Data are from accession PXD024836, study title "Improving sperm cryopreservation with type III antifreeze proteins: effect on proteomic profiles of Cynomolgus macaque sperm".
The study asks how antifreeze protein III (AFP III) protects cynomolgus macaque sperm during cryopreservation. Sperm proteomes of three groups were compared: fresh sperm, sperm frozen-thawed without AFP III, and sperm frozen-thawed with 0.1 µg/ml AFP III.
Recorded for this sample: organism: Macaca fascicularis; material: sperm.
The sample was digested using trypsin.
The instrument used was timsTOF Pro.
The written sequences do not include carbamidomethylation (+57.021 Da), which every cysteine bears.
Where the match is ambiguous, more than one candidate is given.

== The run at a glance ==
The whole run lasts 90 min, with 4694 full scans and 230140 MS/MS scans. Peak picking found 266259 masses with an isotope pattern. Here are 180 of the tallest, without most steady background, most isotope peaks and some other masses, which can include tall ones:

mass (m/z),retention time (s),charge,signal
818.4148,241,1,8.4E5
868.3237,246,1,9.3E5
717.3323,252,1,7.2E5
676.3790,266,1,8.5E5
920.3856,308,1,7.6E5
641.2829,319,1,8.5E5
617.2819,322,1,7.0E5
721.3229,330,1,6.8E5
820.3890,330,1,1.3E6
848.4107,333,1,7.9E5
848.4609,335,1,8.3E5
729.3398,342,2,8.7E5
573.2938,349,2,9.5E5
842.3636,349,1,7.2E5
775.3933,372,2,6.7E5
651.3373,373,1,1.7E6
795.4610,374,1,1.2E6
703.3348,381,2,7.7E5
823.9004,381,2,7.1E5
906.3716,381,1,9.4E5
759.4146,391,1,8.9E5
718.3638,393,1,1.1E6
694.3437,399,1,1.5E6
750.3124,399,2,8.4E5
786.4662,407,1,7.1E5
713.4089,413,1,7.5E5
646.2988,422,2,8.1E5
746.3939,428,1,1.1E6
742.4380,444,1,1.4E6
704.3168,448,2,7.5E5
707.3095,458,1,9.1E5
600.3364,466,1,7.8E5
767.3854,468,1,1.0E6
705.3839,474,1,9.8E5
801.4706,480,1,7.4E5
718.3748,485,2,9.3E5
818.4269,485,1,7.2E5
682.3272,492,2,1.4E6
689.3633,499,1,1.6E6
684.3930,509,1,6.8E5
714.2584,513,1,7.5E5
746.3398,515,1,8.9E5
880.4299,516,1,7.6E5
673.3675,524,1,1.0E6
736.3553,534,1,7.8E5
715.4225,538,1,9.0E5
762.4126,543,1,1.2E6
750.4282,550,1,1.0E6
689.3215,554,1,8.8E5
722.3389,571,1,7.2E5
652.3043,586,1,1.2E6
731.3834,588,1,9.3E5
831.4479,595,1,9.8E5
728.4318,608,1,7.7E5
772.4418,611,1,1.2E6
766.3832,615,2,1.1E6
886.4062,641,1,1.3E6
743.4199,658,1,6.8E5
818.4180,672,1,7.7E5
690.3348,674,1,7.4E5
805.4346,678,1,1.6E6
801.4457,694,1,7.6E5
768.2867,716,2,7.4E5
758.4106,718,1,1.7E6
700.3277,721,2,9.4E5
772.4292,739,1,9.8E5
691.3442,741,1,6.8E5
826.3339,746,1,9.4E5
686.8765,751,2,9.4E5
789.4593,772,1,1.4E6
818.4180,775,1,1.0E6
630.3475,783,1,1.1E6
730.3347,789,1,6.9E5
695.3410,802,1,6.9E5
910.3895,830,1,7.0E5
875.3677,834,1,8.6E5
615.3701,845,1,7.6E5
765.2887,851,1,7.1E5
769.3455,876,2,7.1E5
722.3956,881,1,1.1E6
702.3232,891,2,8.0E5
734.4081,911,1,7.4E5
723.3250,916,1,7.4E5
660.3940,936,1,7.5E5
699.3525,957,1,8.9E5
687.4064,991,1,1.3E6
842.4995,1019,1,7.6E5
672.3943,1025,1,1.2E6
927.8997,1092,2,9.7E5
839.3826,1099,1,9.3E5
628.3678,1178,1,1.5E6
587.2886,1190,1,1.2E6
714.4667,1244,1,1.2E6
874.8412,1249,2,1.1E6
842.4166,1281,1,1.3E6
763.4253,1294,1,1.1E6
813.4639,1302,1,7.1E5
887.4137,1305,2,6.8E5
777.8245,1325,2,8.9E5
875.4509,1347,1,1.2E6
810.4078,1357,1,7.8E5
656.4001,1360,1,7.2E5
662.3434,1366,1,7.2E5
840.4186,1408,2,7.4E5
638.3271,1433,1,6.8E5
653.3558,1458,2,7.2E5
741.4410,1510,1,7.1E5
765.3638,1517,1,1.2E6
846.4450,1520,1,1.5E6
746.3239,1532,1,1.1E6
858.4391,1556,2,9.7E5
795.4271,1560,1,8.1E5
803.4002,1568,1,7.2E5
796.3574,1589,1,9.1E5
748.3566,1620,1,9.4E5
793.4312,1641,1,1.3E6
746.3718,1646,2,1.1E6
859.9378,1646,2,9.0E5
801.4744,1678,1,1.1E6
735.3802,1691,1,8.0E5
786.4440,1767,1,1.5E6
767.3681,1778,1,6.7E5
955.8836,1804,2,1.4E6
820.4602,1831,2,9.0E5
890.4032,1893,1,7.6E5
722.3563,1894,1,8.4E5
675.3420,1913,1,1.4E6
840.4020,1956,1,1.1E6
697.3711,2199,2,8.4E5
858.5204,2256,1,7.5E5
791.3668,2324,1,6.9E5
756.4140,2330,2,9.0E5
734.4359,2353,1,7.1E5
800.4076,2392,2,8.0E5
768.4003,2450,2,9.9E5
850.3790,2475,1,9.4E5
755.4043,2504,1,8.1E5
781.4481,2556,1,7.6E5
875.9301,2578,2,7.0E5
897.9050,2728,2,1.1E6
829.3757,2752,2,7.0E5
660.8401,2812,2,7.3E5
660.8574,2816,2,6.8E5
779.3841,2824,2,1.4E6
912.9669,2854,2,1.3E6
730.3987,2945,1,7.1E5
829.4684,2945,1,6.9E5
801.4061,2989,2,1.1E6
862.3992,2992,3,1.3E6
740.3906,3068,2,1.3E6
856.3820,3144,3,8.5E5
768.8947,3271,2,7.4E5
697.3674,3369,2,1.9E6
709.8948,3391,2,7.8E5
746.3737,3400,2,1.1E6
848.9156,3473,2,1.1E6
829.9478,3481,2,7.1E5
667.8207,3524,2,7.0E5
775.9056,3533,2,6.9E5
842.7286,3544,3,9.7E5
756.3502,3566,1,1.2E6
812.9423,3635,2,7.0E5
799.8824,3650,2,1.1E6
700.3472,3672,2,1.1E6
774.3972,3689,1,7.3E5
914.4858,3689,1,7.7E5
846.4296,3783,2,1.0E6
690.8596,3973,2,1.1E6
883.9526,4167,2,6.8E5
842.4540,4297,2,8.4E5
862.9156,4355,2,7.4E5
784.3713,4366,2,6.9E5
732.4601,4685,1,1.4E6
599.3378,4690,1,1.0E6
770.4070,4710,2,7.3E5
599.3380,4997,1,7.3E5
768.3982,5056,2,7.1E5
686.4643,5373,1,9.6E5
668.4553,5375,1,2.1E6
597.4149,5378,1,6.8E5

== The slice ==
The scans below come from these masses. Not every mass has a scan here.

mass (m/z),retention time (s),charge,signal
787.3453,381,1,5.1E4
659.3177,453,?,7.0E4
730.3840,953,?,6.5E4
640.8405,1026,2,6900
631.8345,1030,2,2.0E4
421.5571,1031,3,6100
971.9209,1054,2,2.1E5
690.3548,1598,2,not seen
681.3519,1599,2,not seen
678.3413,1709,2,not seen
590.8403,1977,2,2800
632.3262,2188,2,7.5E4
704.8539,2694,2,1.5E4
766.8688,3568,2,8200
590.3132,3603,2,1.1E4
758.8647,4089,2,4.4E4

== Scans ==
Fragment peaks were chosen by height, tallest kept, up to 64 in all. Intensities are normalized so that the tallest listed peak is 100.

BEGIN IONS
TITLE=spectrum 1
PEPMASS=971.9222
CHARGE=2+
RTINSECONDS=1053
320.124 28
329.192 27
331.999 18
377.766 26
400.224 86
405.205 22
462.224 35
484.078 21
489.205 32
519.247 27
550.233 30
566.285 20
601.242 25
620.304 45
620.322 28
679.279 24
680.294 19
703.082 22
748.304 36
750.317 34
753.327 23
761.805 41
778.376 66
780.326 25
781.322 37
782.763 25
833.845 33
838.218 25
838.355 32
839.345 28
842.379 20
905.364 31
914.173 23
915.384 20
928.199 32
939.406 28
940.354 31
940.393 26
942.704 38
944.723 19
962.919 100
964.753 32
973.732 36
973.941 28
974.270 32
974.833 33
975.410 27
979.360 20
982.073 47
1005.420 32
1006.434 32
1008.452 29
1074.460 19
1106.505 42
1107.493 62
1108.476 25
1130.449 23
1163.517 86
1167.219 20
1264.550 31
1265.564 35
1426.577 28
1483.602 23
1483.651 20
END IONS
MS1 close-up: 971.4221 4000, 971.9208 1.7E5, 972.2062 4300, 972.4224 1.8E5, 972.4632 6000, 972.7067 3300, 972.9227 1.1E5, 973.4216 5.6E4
What each peak is:
962.919	prec-H2O(2+)
400.224	y4
1163.517	y12
778.376	y8
1106.505	y11
462.224	b4
1265.564	y13 isotope
833.845	y17(2+)
1005.420	b10
1264.550	y13
620.322	y6
519.247	b5
329.192	y3
780.326	b7
679.279	b6
405.205	b3
915.384	y18(2+)
Likeliest peptide: LYQGGCTGPACGTGYAPGR (confidence 99%)

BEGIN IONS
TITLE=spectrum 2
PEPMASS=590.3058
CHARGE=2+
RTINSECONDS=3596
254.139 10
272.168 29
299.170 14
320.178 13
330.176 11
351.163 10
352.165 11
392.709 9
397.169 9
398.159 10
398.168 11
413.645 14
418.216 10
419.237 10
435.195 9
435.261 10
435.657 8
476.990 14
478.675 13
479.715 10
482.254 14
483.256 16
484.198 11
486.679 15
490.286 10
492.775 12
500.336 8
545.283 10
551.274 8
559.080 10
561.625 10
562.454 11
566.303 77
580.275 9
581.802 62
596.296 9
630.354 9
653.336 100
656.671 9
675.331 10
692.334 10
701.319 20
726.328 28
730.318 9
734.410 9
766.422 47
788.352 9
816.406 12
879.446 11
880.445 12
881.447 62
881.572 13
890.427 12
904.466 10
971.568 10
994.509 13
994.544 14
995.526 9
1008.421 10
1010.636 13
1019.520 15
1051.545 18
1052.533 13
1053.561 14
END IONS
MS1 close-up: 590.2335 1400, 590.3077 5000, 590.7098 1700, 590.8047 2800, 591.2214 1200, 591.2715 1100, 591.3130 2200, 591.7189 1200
What each peak is:
653.336	y5
566.303	y4
881.447	y7
581.802	prec-NH3(2+)
766.422	y6
272.168	y2
1051.545	y9
299.170	b3
994.544	y8
890.427	b8-H2O
419.237	y3
397.169	b4-NH3
596.296	b6-H2O
Likeliest peptide: QGLDLSFFPR (confidence 99%)

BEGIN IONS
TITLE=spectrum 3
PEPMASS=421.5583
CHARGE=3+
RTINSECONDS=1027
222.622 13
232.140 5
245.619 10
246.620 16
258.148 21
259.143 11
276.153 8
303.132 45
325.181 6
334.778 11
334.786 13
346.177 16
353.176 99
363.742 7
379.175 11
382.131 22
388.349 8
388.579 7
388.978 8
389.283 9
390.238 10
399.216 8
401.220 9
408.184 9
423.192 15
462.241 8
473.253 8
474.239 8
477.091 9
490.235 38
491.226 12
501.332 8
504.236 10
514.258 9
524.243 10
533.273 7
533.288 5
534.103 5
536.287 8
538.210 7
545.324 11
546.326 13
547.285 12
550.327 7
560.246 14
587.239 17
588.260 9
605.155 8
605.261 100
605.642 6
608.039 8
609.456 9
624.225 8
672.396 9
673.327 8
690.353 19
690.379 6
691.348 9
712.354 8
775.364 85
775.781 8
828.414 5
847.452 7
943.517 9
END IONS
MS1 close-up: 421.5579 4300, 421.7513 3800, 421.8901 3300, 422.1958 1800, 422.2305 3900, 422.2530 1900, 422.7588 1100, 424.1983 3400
What each peak is:
605.261	b5
353.176	b3-H2O
775.364	b7
303.132	b5(2+)
490.235	b4-H2O
545.324	y5
245.619	b4-H2O(2+)
276.153	y2
399.216	GVIE internal
Likeliest peptide: QLEHD[-18.0106]IGVIEK (confidence 50%); QLE[-18.0106]HDIGVIEK (confidence 30%)

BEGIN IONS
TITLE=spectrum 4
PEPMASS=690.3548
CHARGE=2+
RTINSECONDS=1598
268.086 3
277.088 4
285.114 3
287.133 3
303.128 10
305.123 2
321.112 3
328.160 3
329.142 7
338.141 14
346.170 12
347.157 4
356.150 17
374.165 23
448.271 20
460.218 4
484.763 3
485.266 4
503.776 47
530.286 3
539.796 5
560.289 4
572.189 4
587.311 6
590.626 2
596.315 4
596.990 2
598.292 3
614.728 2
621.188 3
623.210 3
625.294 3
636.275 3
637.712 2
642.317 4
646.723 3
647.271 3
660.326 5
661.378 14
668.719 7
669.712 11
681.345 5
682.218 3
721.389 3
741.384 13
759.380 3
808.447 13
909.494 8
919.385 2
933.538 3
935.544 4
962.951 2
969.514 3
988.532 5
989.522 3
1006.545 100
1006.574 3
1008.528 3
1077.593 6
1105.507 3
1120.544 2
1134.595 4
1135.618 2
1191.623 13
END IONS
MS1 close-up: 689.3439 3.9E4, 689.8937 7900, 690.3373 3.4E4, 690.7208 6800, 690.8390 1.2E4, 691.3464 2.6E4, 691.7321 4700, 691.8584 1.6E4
What each peak is:
1006.545	y9
503.776	y9(2+)
374.165	b5
448.271	y4
356.150	b5-H2O
661.378	y6
1191.623	y12
808.447	y7
346.170	a5
303.128	b4
909.494	y8
587.311	y12-H2O(2+)
681.345	prec-H2O(2+)
660.326	PTFNVT internal
988.532	y9-H2O
1134.595	y11
596.315	y12(2+)
285.114	b4-H2O
287.133	TGGA internal
530.286	y10-H2O(2+)
989.522	y9-NH3
Likeliest peptide: STGGAPTFNVTVTK (confidence 99%)

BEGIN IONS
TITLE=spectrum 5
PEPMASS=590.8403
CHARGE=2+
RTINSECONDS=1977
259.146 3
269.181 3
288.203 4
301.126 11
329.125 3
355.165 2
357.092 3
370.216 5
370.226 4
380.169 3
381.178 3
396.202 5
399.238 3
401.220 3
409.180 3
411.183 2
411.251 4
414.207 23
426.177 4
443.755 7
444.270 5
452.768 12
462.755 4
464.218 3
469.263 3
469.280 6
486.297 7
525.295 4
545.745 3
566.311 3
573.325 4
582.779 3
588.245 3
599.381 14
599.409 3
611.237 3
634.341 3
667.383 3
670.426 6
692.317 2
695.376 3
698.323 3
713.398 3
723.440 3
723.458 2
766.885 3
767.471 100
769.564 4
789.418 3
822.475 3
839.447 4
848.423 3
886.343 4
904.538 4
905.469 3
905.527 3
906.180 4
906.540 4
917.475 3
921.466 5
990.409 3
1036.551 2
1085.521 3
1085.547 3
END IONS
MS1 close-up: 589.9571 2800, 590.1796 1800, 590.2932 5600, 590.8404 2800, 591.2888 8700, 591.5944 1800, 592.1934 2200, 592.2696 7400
What each peak is:
767.471	y7
414.207	b3
599.381	y5
452.768	y8(2+)
301.126	YH internal
443.755	y8-H2O(2+)
486.297	y4
469.280	y4-NH3
670.426	y6
396.202	b3-H2O
288.203	y2
525.295	y9-H2O(2+)
904.538	y8
695.376	b6
667.383	a6
259.146	b2-H2O
Likeliest peptide: LYHPALPTLR (confidence 99%)

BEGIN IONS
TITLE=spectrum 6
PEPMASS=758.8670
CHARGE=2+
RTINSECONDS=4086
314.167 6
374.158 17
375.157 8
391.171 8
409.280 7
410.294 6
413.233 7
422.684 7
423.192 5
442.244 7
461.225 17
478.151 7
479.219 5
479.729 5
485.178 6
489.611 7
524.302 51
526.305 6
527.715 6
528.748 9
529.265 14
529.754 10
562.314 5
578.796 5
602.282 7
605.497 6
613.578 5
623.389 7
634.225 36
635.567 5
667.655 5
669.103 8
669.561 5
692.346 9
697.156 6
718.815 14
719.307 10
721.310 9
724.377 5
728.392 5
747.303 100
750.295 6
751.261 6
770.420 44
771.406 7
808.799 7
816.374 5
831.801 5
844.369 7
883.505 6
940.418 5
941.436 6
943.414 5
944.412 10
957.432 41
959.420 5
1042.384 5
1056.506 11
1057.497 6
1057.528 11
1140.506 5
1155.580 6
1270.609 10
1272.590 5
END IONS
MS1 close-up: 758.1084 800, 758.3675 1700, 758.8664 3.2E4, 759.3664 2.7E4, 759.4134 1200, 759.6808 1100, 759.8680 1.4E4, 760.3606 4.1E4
What each peak is:
747.303	b6
524.302	PLVVD internal
770.420	y7
957.432	b8
634.225	b5
461.225	y4
374.158	b6(2+)
1056.506	b9
1270.609	b11
409.280	PLVV internal
844.369	b7
422.684	b7(2+)
1155.580	b10
314.167	VVD internal
485.178	b4-H2O
883.505	y8
479.219	b8(2+)
Likeliest peptide: HSDYMIPLVVDVE (confidence 99%)

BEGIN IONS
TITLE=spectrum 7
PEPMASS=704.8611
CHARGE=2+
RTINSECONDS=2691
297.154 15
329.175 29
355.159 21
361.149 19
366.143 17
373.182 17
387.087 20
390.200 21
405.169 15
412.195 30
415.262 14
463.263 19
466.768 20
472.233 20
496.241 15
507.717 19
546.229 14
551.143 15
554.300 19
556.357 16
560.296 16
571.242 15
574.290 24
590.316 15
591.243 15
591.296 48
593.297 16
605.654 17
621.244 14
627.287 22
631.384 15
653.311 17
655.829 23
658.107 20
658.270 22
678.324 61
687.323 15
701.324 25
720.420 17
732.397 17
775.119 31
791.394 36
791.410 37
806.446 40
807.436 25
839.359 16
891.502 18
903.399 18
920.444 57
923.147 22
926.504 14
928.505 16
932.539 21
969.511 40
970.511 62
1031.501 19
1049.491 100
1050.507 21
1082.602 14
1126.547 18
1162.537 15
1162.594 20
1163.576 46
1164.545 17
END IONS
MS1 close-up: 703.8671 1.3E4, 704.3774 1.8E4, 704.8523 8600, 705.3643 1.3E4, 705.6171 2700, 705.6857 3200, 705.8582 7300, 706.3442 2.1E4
What each peak is:
1049.491	y9
678.324	y6
920.444	y8
591.296	y5
791.410	y7
390.200	FLE internal
1162.594	y10
1031.501	y9-H2O
Likeliest peptide: VFLEELSESEVK (confidence 99%)

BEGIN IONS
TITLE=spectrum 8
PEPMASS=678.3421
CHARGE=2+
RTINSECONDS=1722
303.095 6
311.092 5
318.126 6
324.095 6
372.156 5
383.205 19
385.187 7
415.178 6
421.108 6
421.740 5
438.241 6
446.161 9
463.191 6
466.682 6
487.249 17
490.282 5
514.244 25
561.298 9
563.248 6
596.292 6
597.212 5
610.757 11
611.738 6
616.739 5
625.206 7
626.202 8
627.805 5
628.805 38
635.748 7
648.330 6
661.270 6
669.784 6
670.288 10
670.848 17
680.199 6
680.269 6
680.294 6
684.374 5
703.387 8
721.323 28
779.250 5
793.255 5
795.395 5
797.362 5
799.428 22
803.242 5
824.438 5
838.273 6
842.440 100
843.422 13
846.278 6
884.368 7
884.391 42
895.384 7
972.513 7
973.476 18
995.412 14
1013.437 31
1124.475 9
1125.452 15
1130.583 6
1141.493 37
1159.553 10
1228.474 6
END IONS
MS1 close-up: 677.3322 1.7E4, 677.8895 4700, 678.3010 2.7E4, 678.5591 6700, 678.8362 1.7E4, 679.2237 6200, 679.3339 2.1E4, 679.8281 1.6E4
What each peak is:
842.440	y8
628.805	y11(2+)
514.244	b4
383.205	b3
973.476	y9
487.249	y9(2+)
1159.553	y10
415.178	PWM internal
648.330	y6
824.438	y8-H2O
Likeliest peptide: VPWMPPGK[+43.0058]SSAR (confidence 30%)

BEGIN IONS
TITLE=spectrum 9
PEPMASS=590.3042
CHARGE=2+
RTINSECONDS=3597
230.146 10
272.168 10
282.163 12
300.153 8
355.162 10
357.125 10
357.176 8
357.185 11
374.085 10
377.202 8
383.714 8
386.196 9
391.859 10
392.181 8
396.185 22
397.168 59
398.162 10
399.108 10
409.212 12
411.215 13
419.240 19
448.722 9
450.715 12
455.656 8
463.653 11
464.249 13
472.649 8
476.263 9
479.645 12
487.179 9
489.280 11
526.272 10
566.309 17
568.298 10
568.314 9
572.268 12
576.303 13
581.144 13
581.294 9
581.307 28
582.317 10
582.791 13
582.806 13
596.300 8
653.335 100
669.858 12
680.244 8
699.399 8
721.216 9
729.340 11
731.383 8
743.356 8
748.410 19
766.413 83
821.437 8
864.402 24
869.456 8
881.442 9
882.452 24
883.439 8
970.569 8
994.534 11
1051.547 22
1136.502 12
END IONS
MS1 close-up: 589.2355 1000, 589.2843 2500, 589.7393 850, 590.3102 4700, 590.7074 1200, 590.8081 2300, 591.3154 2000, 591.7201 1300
The same precursor as scan 2 and at about the same time. Shared peaks include that scan's y2, y3, y4, y5, y6, y7, y8 and y9.
What each peak is:
653.335	y5
766.413	y6
397.168	b4-NH3
581.307	prec-H2O(2+)
864.402	y7-NH3
396.185	b4-H2O
1051.547	y9
748.410	y6-H2O
419.240	y3
566.309	y4
994.534	y8
272.168	y2
526.272	y9(2+)
881.442	y7
383.714	y6(2+)
596.300	b6-H2O
743.356	b7-H2O
Likeliest peptide: QGLDLSFFPR (confidence 99%)

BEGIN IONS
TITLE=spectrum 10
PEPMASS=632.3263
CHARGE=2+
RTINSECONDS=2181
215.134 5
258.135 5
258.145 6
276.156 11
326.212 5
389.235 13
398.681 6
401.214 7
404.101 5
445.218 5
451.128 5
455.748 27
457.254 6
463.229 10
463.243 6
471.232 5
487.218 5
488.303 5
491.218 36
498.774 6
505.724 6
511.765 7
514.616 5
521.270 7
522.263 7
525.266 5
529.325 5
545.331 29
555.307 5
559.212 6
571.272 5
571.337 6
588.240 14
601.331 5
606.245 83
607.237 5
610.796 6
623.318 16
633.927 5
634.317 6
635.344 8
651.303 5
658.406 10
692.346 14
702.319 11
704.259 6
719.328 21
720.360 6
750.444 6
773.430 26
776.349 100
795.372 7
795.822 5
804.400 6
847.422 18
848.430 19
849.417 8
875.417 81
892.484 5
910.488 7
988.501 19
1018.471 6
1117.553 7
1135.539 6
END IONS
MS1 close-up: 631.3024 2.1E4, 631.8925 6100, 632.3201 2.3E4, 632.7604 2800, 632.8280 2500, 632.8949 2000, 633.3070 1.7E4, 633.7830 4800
What each peak is:
776.349	b7
606.245	b5
875.417	b8
491.218	b4
455.748	y8(2+)
773.430	y7
719.328	b6
848.430	a8 isotope
988.501	b9
847.422	a8
623.318	prec-H2O(2+)
588.240	b5-H2O
389.235	y3
276.156	y2
658.406	y6
910.488	y8
258.145	y2-H2O
488.303	y4
892.484	y8-H2O
Likeliest peptide: [-17.0265]-QLEHDIGVIEK (confidence 99%)

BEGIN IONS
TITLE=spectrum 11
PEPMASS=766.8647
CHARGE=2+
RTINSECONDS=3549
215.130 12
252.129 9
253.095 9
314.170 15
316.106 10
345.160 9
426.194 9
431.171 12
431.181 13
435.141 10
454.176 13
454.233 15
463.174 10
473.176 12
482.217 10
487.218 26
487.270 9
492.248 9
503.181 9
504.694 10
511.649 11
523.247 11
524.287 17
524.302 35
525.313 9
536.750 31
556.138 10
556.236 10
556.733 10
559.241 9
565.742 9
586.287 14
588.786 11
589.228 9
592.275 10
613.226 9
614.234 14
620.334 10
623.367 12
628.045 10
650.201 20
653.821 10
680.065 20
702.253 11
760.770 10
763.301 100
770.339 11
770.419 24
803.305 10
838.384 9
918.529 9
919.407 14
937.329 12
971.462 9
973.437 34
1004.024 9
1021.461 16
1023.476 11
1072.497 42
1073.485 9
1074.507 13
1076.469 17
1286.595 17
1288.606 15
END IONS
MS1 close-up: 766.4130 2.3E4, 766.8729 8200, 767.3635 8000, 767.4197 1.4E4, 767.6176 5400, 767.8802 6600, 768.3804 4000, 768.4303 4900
Against scan 6, this peptide measures about 16.00 Da heavier. Shared peaks include scan 6's y7. Moved by the same mass, divided by the ion's charge: scan 6's b6 to 763.301, b8 to 973.437, b8(2+) to 487.218, b9 to 1072.497, b11 to 1286.595.
What each peak is:
763.301	b6
1072.497	b9
524.302	PLVVD internal
973.437	b8
536.750	b9(2+)
487.218	b8(2+)
770.419	y7
1286.595	b11
586.287	b10(2+)
623.367	PLVVDV internal
503.181	b4
Likeliest peptide: HSDYM[+15.9949]IPLVVDVE (confidence 98%)

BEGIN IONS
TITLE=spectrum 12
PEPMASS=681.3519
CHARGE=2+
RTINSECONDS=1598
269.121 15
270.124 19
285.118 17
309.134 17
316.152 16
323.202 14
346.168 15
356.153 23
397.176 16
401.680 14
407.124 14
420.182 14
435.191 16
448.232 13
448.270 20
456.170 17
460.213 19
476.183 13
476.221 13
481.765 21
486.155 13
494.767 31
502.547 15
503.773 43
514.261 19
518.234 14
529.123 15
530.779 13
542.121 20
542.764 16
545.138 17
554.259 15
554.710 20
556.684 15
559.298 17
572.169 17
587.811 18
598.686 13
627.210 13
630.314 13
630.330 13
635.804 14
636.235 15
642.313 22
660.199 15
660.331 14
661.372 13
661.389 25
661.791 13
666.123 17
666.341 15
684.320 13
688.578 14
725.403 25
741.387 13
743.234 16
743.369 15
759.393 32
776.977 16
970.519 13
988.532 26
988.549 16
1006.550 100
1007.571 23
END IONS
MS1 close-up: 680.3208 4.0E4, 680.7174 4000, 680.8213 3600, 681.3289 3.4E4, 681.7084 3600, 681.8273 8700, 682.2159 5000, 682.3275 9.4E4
What each peak is:
1006.550	y9
503.773	y9(2+)
494.767	y9-H2O(2+)
661.389	y6
356.153	b5
448.270	y4
460.213	PTFN internal
587.811	y12-NH3(2+)
285.118	b4
559.298	y11-NH3(2+)
435.191	b6-H2O
988.549	y9-H2O
554.259	b7
269.121	T[-18.0106]GGA internal
660.331	PTFNVT internal
530.779	y10-NH3(2+)
Likeliest peptide: ST[-18.0106]GGAPTFNVTVTK (confidence 25%); S[-18.0106]TGGAPTFNVTVTK (confidence 15%)

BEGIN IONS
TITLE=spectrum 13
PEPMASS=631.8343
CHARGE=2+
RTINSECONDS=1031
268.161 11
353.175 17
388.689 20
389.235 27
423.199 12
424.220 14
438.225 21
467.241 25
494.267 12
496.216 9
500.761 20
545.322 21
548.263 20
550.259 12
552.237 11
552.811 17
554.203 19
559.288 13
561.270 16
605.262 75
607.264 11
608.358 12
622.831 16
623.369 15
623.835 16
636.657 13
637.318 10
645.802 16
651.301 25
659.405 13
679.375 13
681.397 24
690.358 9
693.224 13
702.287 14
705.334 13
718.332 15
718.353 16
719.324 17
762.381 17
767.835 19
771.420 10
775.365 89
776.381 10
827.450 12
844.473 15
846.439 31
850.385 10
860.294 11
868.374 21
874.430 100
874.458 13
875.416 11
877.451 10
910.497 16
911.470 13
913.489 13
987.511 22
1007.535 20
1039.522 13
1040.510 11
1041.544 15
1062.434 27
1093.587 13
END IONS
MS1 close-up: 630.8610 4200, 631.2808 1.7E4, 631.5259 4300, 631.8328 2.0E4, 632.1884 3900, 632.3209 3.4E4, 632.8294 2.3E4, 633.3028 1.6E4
Against scan 10, the neutral mass is about 0.98 Da lighter. Shared peaks include that scan's y3 and y8. Moved by the same mass: that scan's b5 to 605.262, b6 to 718.353, b7 to 775.365, b8 to 874.430, b9 to 987.511.
What each peak is:
874.430	b8
775.365	b7
605.262	b5
846.439	a8
389.235	y3
987.511	b9
545.322	y5
353.175	b3
910.497	y8
622.831	prec-H2O(2+)
718.353	b6
559.288	y10-NH3(2+)
550.259	b10-NH3(2+)
494.267	b9(2+)
Likeliest peptide: QLE[-18.0106]HDIGVIEK (confidence 60%)

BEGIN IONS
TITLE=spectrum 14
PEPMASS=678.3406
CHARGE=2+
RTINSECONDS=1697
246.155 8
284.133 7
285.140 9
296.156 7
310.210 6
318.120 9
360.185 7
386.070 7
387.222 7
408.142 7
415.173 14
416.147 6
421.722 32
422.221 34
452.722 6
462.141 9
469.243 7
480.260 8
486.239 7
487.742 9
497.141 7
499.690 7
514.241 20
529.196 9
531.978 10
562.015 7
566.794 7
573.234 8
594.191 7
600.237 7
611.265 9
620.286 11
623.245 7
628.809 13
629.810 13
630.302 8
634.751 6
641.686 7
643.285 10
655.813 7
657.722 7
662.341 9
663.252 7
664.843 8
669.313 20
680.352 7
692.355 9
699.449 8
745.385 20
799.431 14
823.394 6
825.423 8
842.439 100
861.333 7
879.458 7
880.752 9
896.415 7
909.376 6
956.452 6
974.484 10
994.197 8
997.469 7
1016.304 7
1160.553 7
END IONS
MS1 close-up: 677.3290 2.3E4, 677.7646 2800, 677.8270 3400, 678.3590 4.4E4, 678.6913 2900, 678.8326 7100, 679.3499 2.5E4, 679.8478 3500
What each peak is:
842.439	y8
422.221	y8(2+) isotope
421.722	y8(2+)
745.385	y7
514.241	b4
415.173	PWM internal
628.809	y11(2+)
620.286	y11-NH3(2+)
246.155	y2
825.423	y8-NH3
956.452	y9-NH3
Likeliest peptide: VPWMPPGK[+43.0058]SSAR (confidence 35%)

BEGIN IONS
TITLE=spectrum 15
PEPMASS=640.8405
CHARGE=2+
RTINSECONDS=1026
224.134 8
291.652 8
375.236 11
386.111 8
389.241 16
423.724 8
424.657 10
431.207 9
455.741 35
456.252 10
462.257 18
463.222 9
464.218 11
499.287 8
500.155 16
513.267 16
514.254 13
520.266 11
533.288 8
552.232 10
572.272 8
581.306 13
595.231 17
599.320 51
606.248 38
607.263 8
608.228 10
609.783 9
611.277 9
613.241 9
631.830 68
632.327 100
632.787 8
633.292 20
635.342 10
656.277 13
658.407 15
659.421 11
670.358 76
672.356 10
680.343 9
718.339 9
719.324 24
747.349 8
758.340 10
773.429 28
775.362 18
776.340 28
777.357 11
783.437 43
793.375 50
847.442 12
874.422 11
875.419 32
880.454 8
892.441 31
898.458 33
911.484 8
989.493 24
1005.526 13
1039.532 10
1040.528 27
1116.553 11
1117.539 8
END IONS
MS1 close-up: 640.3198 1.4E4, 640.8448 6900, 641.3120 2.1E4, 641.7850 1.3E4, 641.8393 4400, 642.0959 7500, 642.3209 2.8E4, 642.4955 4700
Against scan 10, the neutral mass is about 17.03 Da heavier. Shared peaks include scan 10's y6 and y7. Shifted by that mass: that scan's b7 to 793.375, b8 to 892.441, b9 to 1005.526.
What each peak is:
632.327	prec-NH3(2+)
631.830	prec-H2O(2+)
793.375	b7
606.248	b5-NH3
875.419	b8-NH3
892.441	b8
776.340	b7-NH3
773.429	y7
719.324	b6-NH3
775.362	b7-H2O
658.407	y6
1005.526	b9
1116.553	b10-H2O
874.422	b8-H2O
520.266	y9(2+)
1039.532	y9
718.339	b6-H2O
224.134	b2-H2O
1117.539	b10-NH3
Likeliest peptide: QLEHDIGVIEK (confidence 99%)

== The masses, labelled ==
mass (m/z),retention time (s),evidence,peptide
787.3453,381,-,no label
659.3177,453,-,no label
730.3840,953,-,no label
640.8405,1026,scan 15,QLEHDIGVIEK
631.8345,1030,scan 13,QLE[-18.0106]HDIGVIEK (uncertain)
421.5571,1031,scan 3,QLEHD[-18.0106]IGVIEK (uncertain)
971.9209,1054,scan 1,LYQGGCTGPACGTGYAPGR
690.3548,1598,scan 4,STGGAPTFNVTVTK
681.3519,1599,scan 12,ST[-18.0106]GGAPTFNVTVTK (only a guess)
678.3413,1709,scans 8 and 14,VPWMPPGK[+43.0058]SSAR (only a guess)
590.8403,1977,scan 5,LYHPALPTLR
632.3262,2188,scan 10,[-17.0265]-QLEHDIGVIEK
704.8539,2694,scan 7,VFLEELSESEVK
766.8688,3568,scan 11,HSDYM[+15.9949]IPLVVDVE
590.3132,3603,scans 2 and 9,QGLDLSFFPR
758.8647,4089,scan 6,HSDYMIPLVVDVE